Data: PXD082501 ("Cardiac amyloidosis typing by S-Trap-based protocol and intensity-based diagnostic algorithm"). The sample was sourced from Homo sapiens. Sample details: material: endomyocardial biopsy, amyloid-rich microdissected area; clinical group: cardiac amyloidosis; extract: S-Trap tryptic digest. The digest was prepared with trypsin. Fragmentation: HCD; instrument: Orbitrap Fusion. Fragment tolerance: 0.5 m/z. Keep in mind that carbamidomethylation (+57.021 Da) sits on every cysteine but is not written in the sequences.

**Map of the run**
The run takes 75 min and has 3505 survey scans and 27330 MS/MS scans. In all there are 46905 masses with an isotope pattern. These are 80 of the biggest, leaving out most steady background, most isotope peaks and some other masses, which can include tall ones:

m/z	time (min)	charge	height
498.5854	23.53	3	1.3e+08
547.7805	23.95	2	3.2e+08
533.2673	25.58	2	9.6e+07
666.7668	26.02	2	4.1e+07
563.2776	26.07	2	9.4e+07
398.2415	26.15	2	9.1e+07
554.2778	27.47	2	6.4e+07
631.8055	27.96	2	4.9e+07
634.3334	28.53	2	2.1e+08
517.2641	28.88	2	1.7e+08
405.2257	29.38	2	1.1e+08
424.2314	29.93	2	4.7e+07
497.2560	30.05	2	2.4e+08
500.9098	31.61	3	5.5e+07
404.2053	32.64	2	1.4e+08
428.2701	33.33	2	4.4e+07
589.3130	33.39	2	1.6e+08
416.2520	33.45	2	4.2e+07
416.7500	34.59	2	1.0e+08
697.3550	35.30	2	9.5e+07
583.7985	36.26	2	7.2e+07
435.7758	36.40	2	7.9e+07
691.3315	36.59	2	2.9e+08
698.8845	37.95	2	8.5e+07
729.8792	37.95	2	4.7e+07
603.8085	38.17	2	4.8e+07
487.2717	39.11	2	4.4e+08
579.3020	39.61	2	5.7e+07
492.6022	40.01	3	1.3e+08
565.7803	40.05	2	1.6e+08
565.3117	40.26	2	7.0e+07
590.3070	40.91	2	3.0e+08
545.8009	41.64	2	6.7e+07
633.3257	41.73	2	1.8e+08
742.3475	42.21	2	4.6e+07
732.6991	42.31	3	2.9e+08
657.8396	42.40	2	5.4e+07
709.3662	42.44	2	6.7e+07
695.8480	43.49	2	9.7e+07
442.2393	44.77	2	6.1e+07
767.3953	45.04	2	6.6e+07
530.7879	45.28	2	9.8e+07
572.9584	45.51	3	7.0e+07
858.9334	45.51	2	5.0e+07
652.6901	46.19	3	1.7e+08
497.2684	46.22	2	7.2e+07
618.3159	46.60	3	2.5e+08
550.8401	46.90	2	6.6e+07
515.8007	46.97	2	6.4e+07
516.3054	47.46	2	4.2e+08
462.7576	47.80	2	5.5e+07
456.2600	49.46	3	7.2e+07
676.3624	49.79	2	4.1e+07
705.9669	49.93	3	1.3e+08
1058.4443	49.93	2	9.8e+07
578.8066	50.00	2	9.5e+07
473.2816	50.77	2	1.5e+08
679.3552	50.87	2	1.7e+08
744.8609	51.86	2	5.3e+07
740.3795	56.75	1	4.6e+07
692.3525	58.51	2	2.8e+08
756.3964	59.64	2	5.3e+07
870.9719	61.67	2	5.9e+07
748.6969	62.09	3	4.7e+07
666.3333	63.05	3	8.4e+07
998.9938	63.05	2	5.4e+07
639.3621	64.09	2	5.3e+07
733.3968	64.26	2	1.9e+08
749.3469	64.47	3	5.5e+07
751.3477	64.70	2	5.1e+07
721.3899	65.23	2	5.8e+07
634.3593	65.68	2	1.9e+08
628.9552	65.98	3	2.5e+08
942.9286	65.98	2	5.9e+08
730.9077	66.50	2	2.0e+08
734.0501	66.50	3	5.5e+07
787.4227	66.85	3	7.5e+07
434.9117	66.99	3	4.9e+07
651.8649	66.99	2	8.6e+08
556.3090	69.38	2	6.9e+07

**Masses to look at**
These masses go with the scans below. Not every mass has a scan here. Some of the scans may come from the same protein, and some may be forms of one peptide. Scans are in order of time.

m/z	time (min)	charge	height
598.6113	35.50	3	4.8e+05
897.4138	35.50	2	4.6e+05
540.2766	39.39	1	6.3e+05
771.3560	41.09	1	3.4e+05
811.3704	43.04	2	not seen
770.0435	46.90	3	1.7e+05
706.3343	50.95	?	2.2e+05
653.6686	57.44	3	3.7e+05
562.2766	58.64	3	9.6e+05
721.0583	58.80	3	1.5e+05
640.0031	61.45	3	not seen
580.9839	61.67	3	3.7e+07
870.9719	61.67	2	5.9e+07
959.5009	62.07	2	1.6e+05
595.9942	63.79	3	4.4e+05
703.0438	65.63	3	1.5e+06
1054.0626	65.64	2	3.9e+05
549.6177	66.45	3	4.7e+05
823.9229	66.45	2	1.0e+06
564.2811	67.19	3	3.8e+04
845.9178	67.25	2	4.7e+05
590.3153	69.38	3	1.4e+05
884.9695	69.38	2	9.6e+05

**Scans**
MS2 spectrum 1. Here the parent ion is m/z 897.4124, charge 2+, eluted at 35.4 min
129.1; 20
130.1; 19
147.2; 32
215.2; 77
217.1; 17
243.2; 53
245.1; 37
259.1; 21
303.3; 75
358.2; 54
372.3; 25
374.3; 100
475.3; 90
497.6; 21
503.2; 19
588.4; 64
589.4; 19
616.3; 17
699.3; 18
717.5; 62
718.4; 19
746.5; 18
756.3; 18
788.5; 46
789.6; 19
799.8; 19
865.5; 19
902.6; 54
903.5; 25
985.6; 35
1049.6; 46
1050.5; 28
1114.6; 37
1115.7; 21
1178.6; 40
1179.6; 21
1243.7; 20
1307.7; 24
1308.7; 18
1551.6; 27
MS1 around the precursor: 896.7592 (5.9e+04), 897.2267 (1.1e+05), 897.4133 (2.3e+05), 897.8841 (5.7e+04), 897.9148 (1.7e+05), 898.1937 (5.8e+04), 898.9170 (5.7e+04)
Marked peaks: 147.2 [y1+]; 303.3 [y2+]; 374.3 [y3+]; 475.3 [y4+]; 588.4 [y5+]; 717.5 [y6+]; 788.5 [y7+]; 902.6 [y8+]; 1049.6 [y9+]; 1178.6 [y10+]; 1307.7 [y11+]; 1551.6 [y13+]; 243.2 [b2+]; 358.2 [b3+]; 616.3 [b5+]; 129.1 [y1-H2O+]; 215.2 [a2+]; 589.4 [y5+ 13C]; 718.4 [y6+ 13C]; 789.6 [y7+ 13C]; 903.5 [y8+ 13C]; 1050.5 [y9+ 13C]; 1179.6 [y10+ 13C]; 1308.7 [y11+ 13C]
Putative peptide: LEDEEEM(ox)NAELTAK(fo)K (90%)
Protein: Myosin-7 (MYH7, P12883) (or a close relative)

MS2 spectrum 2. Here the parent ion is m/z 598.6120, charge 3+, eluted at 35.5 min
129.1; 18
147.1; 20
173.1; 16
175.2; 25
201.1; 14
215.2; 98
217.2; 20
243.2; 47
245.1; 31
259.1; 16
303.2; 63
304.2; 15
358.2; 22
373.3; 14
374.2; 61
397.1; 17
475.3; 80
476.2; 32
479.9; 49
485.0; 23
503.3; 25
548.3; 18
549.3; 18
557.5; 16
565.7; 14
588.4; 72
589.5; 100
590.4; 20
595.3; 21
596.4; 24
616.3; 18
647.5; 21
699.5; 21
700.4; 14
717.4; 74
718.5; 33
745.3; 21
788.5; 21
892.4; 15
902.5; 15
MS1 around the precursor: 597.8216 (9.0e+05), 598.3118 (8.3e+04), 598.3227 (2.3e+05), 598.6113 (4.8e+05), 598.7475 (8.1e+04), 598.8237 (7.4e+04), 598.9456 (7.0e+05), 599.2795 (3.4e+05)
The same neutral mass as scan 1, at another charge and at about the same time. The peaks in common include that scan's y1+, y2+, y3+, y4+, y5+, y6+, y7+ and y8+.
Marked peaks: 147.1 [y1+]; 303.2 [y2+]; 374.2 [y3+]; 475.3 [y4+]; 588.4 [y5+]; 717.4 [y6+]; 788.5 [y7+]; 902.5 [y8+]; 589.5 [y10++]; 479.9 [y12+++]; 243.2 [b2+]; 358.2 [b3+]; 616.3 [b5+]; 745.3 [b6+]; 373.3 [b6++]; 892.4 [b7+]; 129.1 [y1-H2O+]; 699.5 [y6-H2O+]; 215.2 [a2+]; 476.2 [y4+ 13C]; 718.5 [y6+ 13C]
Putative peptide: LEDEEEM(ox)NAELTAK(fo)K (90%)
Protein: Myosin-7 (MYH7, P12883) (or a close relative)

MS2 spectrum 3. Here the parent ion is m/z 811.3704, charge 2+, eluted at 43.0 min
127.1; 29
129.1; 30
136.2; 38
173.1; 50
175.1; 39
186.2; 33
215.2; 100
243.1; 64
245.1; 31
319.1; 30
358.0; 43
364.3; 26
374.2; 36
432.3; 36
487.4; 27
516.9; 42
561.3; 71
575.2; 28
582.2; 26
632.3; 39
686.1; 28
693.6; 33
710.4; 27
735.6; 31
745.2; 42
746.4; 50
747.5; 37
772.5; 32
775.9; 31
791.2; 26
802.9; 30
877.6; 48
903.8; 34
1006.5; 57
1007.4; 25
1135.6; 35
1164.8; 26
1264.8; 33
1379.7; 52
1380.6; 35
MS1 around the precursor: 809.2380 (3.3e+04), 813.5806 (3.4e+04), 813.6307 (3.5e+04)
Compared with scan 1, this peptide measures about 172.08 Da lighter. Recurring here: that scan's b2+ and b3+. Moved by the same mass: scan 1's y9+ to 877.6 (y8+ here), y10+ to 1006.5 (y9+ here), y11+ to 1135.6 (y10+ here), y13+ to 1379.7 (y12+ here).
Marked peaks: 319.1 [y3+]; 432.3 [y4+]; 561.3 [y5+]; 632.3 [y6+]; 746.4 [y7+]; 374.2 [y7++]; 877.6 [y8+]; 1006.5 [y9+]; 1135.6 [y10+]; 1264.8 [y11+]; 1379.7 [y12+]; 243.1 [b2+]; 358.0 [b3+]; 487.4 [b4+]; 745.2 [b6+]; 129.1 [y1-H2O+]; 215.2 [a2+]; 1007.4 [y9+ 13C]; 1380.6 [y12+ 13C]
Putative peptide: LEDEEEMNAELTAK (99%)
Protein: Myosin-7 (MYH7, P12883) (or a close relative)

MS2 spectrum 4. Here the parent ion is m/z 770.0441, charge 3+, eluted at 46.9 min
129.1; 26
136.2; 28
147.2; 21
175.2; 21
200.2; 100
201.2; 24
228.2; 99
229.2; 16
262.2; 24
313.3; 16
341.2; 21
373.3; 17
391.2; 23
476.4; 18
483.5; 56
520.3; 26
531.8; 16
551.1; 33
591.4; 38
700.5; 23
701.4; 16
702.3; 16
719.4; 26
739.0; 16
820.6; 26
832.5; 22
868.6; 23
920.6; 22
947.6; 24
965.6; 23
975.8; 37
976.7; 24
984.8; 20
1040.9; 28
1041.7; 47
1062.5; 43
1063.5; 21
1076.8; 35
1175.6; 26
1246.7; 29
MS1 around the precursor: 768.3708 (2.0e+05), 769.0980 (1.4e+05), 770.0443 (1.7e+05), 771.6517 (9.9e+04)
Marked peaks: 147.2 [y1+]; 262.2 [y2+]; 391.2 [y3+]; 520.3 [y4+]; 591.4 [y5+]; 719.4 [y6+]; 832.5 [y7+]; 947.6 [y8+]; 1062.5 [y9+]; 1175.6 [y10+]; 820.6 [y14++]; 920.6 [y16++]; 984.8 [y17++]; 1040.9 [y18++]; 1076.8 [y19++]; 228.2 [b2+]; 341.2 [b3+]; 739.0 [b13++]; 373.3 [y3-H2O+]; 702.3 [y6-NH3+]; 200.2 [a2+]; 313.3 [a3+]; 129.1 [a1+ or y1-H2O+]; 531.8 [y9++ or b9++]; 1246.7 [y11+ or b11+]; 1063.5 [y9+ 13C]
Putative peptide: K(fo)ALQEAHQQALDDLQAEEDK (90%)
Protein: Myosin-7 (MYH7, P12883) (or a close relative)

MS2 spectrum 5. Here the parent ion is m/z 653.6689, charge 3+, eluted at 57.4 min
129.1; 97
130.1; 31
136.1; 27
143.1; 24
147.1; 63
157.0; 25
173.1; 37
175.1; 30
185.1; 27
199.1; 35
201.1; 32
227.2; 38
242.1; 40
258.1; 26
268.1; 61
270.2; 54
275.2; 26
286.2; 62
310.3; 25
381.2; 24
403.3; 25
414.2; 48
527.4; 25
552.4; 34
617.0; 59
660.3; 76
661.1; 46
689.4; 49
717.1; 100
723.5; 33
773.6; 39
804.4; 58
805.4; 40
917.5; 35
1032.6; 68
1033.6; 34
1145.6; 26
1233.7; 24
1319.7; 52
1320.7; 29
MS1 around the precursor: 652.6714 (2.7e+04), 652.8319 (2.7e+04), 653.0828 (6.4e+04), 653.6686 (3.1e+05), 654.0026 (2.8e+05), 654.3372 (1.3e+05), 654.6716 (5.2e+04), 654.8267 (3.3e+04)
Marked peaks: 147.1 [y1+]; 310.3 [y2+]; 552.4 [y4+]; 689.4 [y5+]; 804.4 [y6+]; 917.5 [y7+]; 1032.6 [y8+]; 1145.6 [y9+]; 617.0 [y10++]; 1319.7 [y11+]; 660.3 [y11++]; 717.1 [y12++]; 773.6 [y13++]; 129.1 [b2+]; 258.1 [b3+]; 414.2 [b4+]; 527.4 [b5+]; 136.1 [imm. Y]; 1033.6 [y8+ 13C]; 1320.7 [y11+ 13C]
Putative peptide: GAEK(fo)LLSSLDIDHNQYK (50%) / (fo)-GAEKLLSSLDIDHNQYK (35%)
Too few site-determining ions to place the modification firmly.
Protein: Myosin-7 (MYH7, P12883)

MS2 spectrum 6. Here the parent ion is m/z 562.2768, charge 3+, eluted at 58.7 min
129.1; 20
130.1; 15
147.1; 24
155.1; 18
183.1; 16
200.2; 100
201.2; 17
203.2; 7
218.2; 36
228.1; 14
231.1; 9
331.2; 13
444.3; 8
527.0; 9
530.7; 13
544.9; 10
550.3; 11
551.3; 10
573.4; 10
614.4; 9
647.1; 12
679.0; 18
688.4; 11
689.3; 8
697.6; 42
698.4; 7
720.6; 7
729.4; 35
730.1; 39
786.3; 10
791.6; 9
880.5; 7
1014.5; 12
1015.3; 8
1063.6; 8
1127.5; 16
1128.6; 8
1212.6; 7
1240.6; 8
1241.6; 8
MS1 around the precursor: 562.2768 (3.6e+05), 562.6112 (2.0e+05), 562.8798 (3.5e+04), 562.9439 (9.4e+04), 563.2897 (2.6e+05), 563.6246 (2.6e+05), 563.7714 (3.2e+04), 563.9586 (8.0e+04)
Marked peaks: 147.1 [y1+]; 218.2 [y2+]; 331.2 [y3+]; 444.3 [y4+]; 573.4 [y5+]; 688.4 [y6+]; 614.4 [y11++]; 679.0 [y12++]; 729.4 [y13++]; 786.3 [y14++]; 228.1 [b2+]; 1241.6 [b11+]; 129.1 [y1-H2O+]; 720.6 [y13-H2O++]; 200.2 [a2+ or y2-H2O+]
Putative peptide: NLTEEM(ox)AGLDEIIAK, carrying a sodium ion in place of a proton (+21.982 Da) at an undetermined site (90%)
Protein: Myosin-7 (MYH7, P12883) (or a close relative)

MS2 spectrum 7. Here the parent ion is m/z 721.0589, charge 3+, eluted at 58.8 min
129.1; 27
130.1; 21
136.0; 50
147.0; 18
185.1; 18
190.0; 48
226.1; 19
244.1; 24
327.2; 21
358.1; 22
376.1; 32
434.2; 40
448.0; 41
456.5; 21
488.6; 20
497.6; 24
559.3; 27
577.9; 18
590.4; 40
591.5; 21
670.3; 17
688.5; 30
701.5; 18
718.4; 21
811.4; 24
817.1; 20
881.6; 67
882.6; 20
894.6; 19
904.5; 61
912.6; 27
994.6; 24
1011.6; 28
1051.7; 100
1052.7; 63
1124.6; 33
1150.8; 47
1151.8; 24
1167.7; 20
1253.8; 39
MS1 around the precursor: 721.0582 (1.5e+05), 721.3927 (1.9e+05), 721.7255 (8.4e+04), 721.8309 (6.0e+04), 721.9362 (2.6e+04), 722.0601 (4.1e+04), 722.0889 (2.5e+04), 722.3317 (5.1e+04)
Marked peaks: 434.2 [y4+]; 590.4 [y5+]; 718.4 [y6+]; 881.6 [y7+]; 994.6 [y8+]; 1051.7 [y9+]; 1150.8 [y10+]; 358.1 [b3+]; 811.4 [b7+]; 912.6 [b8+]; 1011.6 [b9+]; 1167.7 [b11+]; 129.1 [y1-H2O+]; 701.5 [y6-NH3+]; 226.1 [b2-NH3+]; 136.0 [imm. Y]; 882.6 [y7+ 13C]; 1052.7 [y9+ 13C]; 1151.8 [y10+ 13C]
Putative peptide: NKDPLNETVVGLYQK(fo)SSLK (90%)
Protein: Myosin-7 (MYH7, P12883) (or a close relative)

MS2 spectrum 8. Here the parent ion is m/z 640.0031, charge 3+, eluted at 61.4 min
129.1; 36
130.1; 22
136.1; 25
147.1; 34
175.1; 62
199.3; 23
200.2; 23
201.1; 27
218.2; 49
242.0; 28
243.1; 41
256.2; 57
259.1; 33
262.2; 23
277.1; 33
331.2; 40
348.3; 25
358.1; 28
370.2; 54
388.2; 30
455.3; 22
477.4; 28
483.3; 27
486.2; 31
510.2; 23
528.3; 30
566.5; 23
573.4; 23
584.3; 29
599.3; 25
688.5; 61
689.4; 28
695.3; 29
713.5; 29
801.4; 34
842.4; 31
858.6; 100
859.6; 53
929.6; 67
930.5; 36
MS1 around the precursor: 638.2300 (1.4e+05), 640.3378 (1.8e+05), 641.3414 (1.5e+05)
Relative to scan 6, the neutral mass is about 233.18 Da heavier. Shared peaks include that scan's y1+, y2+, y3+, y5+ and y6+.
Marked peaks: 147.1 [y1+]; 218.2 [y2+]; 331.2 [y3+]; 573.4 [y5+]; 688.5 [y6+]; 801.4 [y7+]; 858.6 [y8+]; 929.6 [y9+]; 256.2 [b2+]; 370.2 [b3+]; 483.3 [b4+]; 242.0 [b4++]; 584.3 [b5+]; 713.5 [b6+]; 842.4 [b7+]; 200.2 [y2-H2O+]; 201.1 [y2-NH3+]; 695.3 [b6-H2O+]; 486.2 [b8-H2O++]; 455.3 [a4+]; 129.1 [y1-H2O+ or b2++]; 689.4 [y6+ 13C]; 859.6 [y8+ 13C]; 930.5 [y9+ 13C]
Putative peptide: (fo)-VKNLTEEM(ox)AGLDEIIAK (65%) / VK(fo)NLTEEM(ox)AGLDEIIAK (25%)
Too few site-determining ions to place the modification firmly.
Protein: Myosin-7 (MYH7, P12883) (or a close relative)

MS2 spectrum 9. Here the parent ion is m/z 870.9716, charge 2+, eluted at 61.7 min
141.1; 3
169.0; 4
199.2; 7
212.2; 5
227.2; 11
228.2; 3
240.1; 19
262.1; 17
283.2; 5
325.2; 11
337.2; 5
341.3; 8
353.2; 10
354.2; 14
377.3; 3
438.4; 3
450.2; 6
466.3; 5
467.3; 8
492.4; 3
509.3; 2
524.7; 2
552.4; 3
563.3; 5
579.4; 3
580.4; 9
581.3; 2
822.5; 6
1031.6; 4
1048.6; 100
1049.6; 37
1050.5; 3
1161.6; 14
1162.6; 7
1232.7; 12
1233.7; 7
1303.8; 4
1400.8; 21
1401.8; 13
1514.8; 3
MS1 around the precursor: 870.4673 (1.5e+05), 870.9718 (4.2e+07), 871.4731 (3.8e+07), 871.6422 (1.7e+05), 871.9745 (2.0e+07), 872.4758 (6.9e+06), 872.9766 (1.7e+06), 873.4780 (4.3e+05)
Marked peaks: 262.1 [y2+]; 377.3 [y3+]; 822.5 [y7+]; 1048.6 [y9+]; 524.7 [y9++]; 1161.6 [y10+]; 1232.7 [y11+]; 1303.8 [y12+]; 1400.8 [y13+]; 1514.8 [y14+]; 227.2 [b2+]; 341.3 [b3+]; 438.4 [b4+]; 509.3 [b5+]; 580.4 [b6+]; 467.3 [y8-H2O++]; 1031.6 [y9-NH3+]; 492.4 [b5-NH3+]; 563.3 [b6-NH3+]; 199.2 [a2+]; 552.4 [a6+]; 1049.6 [y9+ 13C]; 1162.6 [y10+ 13C]; 1401.8 [y13+ 13C]
Putative peptide: ILNPAAIPEGQFIDSR (99%)
Protein: Myosin-7 (MYH7, P12883)

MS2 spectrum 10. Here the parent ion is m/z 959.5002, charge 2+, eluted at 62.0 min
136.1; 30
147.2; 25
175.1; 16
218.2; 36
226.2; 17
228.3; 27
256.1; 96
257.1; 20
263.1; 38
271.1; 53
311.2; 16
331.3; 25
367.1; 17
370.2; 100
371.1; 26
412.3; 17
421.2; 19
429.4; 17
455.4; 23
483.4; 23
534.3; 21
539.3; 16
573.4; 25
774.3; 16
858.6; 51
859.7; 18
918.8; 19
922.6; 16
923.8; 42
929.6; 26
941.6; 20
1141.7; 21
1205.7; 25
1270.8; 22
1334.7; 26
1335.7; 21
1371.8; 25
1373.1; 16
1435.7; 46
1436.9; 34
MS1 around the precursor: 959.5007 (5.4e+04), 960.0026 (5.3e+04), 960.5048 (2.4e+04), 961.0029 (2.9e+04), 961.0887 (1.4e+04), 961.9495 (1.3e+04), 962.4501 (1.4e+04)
Relative to scan 6, this peptide measures about 233.18 Da heavier. Recurring here: scan 6's y1+, y2+, y3+ and y5+.
Marked peaks: 147.2 [y1+]; 218.2 [y2+]; 331.3 [y3+]; 573.4 [y5+]; 858.6 [y8+]; 929.6 [y9+]; 1205.7 [y11+]; 1334.7 [y12+]; 1435.7 [y13+]; 256.1 [b2+]; 370.2 [b3+]; 483.4 [b4+]; 228.3 [a2+]; 455.4 [a4+]; 371.1 [b3+ 13C]; 859.7 [y8+ 13C]; 1335.7 [y12+ 13C]; 1436.9 [y13+ 13C]
Putative peptide: VK(fo)NLTEEM(ox)AGLDEIIAK (85%)
Protein: Myosin-7 (MYH7, P12883) (or a close relative)

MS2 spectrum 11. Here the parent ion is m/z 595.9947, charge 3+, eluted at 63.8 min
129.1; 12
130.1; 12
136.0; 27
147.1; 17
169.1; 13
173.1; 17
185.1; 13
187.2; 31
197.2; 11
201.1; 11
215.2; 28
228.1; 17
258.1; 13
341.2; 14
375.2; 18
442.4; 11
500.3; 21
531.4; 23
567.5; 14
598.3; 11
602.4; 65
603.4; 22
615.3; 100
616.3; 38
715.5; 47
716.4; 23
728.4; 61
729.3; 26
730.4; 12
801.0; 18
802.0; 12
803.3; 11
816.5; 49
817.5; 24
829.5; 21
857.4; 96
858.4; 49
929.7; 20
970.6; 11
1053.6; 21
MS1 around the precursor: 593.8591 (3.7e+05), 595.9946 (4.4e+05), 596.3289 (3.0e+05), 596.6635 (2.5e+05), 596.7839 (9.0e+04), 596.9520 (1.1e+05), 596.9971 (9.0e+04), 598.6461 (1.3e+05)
Marked peaks: 147.1 [y1+]; 375.2 [y3+]; 531.4 [y4+]; 602.4 [y5+]; 715.5 [y6+]; 816.5 [y7+]; 929.7 [y8+]; 500.3 [b4+]; 615.3 [b5+]; 728.4 [b6+]; 857.4 [b7+]; 970.6 [b8+]; 130.1 [y1-NH3+]; 258.1 [y2-H2O+]; 598.3 [b5-NH3+]; 1053.6 [b9-H2O+]; 129.1 [a1+ or y1-H2O+]; 603.4 [y5+ 13C]; 616.3 [b5+ 13C]; 716.4 [y6+ 13C]; 729.3 [b6+ 13C]; 817.5 [y7+ 13C]; 858.4 [b7+ 13C]
Putative peptide: RDIDDLELTLAK(fo)VEK (90%)
Protein: Myosin-7 (MYH7, P12883)

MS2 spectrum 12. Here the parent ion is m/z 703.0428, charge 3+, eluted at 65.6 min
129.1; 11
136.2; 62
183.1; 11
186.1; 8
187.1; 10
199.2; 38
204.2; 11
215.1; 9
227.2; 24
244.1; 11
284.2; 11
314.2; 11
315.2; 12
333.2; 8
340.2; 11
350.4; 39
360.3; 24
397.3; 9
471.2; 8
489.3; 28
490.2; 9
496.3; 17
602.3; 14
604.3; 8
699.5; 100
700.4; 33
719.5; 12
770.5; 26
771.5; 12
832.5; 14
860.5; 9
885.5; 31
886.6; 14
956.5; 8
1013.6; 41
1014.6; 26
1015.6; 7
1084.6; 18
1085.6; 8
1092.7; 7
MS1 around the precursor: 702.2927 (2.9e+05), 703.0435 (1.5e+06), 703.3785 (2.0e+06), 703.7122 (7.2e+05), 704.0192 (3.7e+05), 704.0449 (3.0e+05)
Marked peaks: 204.2 [y2+]; 360.3 [y3+]; 489.3 [y4+]; 602.3 [y5+]; 699.5 [y6+]; 350.4 [y6++]; 770.5 [y7+]; 885.5 [y8+]; 956.5 [y9+]; 1013.6 [y10+]; 1084.6 [y11+]; 227.2 [b2+]; 314.2 [b3+]; 860.5 [b8+]; 129.1 [y1-H2O+]; 187.1 [y2-NH3+]; 471.2 [y4-H2O+]; 397.3 [b4-H2O+]; 199.2 [a2+]; 832.5 [a8+]; 136.2 [imm. Y]; 490.2 [y4+ 13C]; 700.4 [y6+ 13C]; 771.5 [y7+ 13C]; 886.6 [y8+ 13C]; 1014.6 [y10+ 13C]; 1085.6 [y11+ 13C]
Putative peptide: LLSTLFANYAGADAPIEK(fo)GK (90%)
Protein: Myosin-7 (MYH7, P12883)

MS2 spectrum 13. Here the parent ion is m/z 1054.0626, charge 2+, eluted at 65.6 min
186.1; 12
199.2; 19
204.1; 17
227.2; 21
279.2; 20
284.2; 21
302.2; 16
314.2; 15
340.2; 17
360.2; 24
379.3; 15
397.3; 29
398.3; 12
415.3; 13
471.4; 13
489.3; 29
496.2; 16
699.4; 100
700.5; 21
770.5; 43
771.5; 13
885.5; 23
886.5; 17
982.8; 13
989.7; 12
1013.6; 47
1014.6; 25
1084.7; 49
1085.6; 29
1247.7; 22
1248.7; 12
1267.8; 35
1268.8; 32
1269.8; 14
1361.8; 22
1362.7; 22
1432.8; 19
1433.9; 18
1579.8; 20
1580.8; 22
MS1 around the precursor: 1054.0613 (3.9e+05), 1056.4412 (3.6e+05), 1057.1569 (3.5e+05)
The same neutral mass as scan 12, at another charge and at about the same time. The peaks in common include that scan's y2+, y3+, y4+, y6+, y7+, y8+, y10+ and y11+.
Marked peaks: 204.1 [y2+]; 360.2 [y3+]; 489.3 [y4+]; 699.4 [y6+]; 770.5 [y7+]; 885.5 [y8+]; 1013.6 [y10+]; 1084.7 [y11+]; 1247.7 [y12+]; 1361.8 [y13+]; 1432.8 [y14+]; 1579.8 [y15+]; 227.2 [b2+]; 314.2 [b3+]; 415.3 [b4+]; 186.1 [y2-H2O+]; 471.4 [y4-H2O+]; 397.3 [b4-H2O+]; 199.2 [a2+]; 700.5 [y6+ 13C]; 771.5 [y7+ 13C]; 886.5 [y8+ 13C]; 1014.6 [y10+ 13C]; 1085.6 [y11+ 13C]; 1248.7 [y12+ 13C]; 1362.7 [y13+ 13C]; 1433.9 [y14+ 13C]; 1580.8 [y15+ 13C]
Putative peptide: LLSTLFANYAGADAPIEK(fo)GK (90%)
Protein: Myosin-7 (MYH7, P12883)

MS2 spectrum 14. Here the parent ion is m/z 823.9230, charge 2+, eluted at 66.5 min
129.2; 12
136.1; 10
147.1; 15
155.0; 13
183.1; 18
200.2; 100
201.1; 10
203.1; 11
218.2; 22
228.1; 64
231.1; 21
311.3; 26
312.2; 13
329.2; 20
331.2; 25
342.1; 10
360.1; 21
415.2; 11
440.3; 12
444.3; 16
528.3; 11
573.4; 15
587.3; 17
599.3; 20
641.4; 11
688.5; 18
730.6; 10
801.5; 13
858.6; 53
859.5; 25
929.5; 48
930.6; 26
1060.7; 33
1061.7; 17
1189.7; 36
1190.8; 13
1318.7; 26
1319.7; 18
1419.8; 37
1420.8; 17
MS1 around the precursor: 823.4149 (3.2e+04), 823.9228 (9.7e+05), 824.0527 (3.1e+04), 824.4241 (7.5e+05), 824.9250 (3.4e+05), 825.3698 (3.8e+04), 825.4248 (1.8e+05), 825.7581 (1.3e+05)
Against scan 6, the neutral mass is about 37.98 Da lighter. Recurring here: scan 6's b2+, y1+, y2+, y3+, y4+, y5+ and y6+.
Marked peaks: 147.1 [y1+]; 218.2 [y2+]; 331.2 [y3+]; 444.3 [y4+]; 573.4 [y5+]; 688.5 [y6+]; 801.5 [y7+]; 858.6 [y8+]; 929.5 [y9+]; 1060.7 [y10+]; 1189.7 [y11+]; 1318.7 [y12+]; 1419.8 [y13+]; 228.1 [b2+]; 329.2 [b3+]; 587.3 [b5+]; 129.2 [y1-H2O+]; 311.3 [b3-H2O+]; 440.3 [b4-H2O+]; 200.2 [a2+]; 859.5 [y8+ 13C]; 930.6 [y9+ 13C]; 1061.7 [y10+ 13C]; 1190.8 [y11+ 13C]; 1319.7 [y12+ 13C]; 1420.8 [y13+ 13C]
Putative peptide: NLTEEMAGLDEIIAK (99%)
Protein: Myosin-7 (MYH7, P12883) (or a close relative)

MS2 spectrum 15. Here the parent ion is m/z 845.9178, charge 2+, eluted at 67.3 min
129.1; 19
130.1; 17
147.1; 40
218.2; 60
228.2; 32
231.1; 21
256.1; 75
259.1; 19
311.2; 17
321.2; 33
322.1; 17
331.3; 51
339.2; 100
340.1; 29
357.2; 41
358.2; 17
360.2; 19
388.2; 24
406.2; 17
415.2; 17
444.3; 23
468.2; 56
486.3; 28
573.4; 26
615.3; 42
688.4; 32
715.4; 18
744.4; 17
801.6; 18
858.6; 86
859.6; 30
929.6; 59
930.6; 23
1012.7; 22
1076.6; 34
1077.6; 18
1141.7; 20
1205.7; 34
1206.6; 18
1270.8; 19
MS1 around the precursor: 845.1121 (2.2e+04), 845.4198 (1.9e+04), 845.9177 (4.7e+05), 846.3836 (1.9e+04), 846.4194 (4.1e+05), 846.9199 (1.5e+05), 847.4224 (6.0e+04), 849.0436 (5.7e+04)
Compared with scan 10, the neutral mass is about 227.16 Da lighter. Recurring here: scan 10's y1+, y2+, y3+, y5+, y8+, y9+ and y11+. Moved by the same mass: that scan's b4+ to 256.1 (b2+ here).
Marked peaks: 147.1 [y1+]; 218.2 [y2+]; 331.3 [y3+]; 444.3 [y4+]; 573.4 [y5+]; 688.4 [y6+]; 801.6 [y7+]; 858.6 [y8+]; 929.6 [y9+]; 1076.6 [y10+]; 1205.7 [y11+]; 256.1 [b2+]; 357.2 [b3+]; 486.3 [b4+]; 615.3 [b5+]; 129.1 [y1-H2O+]; 339.2 [b3-H2O+]; 468.2 [b4-H2O+]; 744.4 [b6-H2O+]; 228.2 [a2+]; 859.6 [y8+ 13C]; 930.6 [y9+ 13C]; 1077.6 [y10+ 13C]; 1206.6 [y11+ 13C]
Putative peptide: (fo)-NLTEEM(ox)AGLDEIIAK (90%)
Protein: Myosin-7 (MYH7, P12883) (or a close relative)

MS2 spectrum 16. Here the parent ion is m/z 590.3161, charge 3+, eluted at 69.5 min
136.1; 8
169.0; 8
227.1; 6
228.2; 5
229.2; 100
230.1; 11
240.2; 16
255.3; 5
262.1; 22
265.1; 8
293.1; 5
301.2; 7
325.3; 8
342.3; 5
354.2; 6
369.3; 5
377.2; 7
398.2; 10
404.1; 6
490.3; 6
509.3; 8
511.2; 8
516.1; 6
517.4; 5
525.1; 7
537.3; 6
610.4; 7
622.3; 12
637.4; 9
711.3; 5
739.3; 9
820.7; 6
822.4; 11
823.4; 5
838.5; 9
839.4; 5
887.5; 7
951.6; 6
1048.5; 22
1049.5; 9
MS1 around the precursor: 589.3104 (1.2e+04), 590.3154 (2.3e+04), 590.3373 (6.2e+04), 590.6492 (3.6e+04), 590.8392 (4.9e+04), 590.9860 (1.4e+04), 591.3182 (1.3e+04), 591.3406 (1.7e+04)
Relative to scan 9, this peptide measures about 28.00 Da heavier. The peaks in common include scan 9's y2+, y3+, y7+, y9+ and y9++. Moved by the same mass: that scan's b2+ to 255.3, b3+ to 369.3, b5+ to 537.3.
Marked peaks: 262.1 [y2+]; 377.2 [y3+]; 490.3 [y4+]; 637.4 [y5+]; 822.4 [y7+]; 1048.5 [y9+]; 525.1 [y9++]; 255.3 [b2+]; 369.3 [b3+]; 537.3 [b5+]; 227.1 [a2+]; 509.3 [a5+]; 823.4 [y7+ 13C]; 1049.5 [y9+ 13C]
Putative peptide: (fo)-ILNPAAIPEGQFIDSR (85%)
Protein: Myosin-7 (MYH7, P12883)

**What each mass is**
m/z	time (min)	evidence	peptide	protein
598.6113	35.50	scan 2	LEDEEEM(ox)NAELTAK(fo)K	MYH7 (or a close relative)
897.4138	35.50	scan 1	LEDEEEM(ox)NAELTAK(fo)K	MYH7 (or a close relative)
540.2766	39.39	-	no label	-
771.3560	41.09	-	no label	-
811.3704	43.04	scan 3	LEDEEEMNAELTAK	MYH7 (or a close relative)
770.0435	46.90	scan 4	K(fo)ALQEAHQQALDDLQAEEDK	MYH7 (or a close relative)
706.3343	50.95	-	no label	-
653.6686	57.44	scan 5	GAEK(fo)LLSSLDIDHNQYK (site uncertain)	MYH7
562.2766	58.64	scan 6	NLTEEM(ox)AGLDEIIAK and a sodium ion in place of a proton (+21.982 Da), position not fixed by the fragments	MYH7 (or a close relative)
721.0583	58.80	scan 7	NKDPLNETVVGLYQK(fo)SSLK	MYH7 (or a close relative)
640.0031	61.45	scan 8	(fo)-VKNLTEEM(ox)AGLDEIIAK (site uncertain)	MYH7 (or a close relative)
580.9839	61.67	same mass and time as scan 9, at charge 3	ILNPAAIPEGQFIDSR	MYH7
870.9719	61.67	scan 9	ILNPAAIPEGQFIDSR	MYH7
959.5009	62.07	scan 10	VK(fo)NLTEEM(ox)AGLDEIIAK	MYH7 (or a close relative)
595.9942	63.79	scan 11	RDIDDLELTLAK(fo)VEK	MYH7
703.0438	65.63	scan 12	LLSTLFANYAGADAPIEK(fo)GK	MYH7
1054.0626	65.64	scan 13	LLSTLFANYAGADAPIEK(fo)GK	MYH7
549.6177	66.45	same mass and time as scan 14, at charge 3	NLTEEMAGLDEIIAK	MYH7 (or a close relative)
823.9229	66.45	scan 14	NLTEEMAGLDEIIAK	MYH7 (or a close relative)
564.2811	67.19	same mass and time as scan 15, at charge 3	(fo)-NLTEEM(ox)AGLDEIIAK	MYH7 (or a close relative)
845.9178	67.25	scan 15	(fo)-NLTEEM(ox)AGLDEIIAK	MYH7 (or a close relative)
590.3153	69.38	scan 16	(fo)-ILNPAAIPEGQFIDSR	MYH7
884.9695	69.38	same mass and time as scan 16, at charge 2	(fo)-ILNPAAIPEGQFIDSR	MYH7

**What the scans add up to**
- Scans 1, 2, 3, 4, 5, 6, 7, 8, 9, 10, 11, 12, 13, 14, 15 and 16: 10 peptides of Myosin-7 (MYH7, P12883). These scans cover residues 597-635, 724-739, 741-757, 926-940, 952-966, 975-991 and 997-1016 of its 1935 residues. 6 of the peptides could also come from a close relative.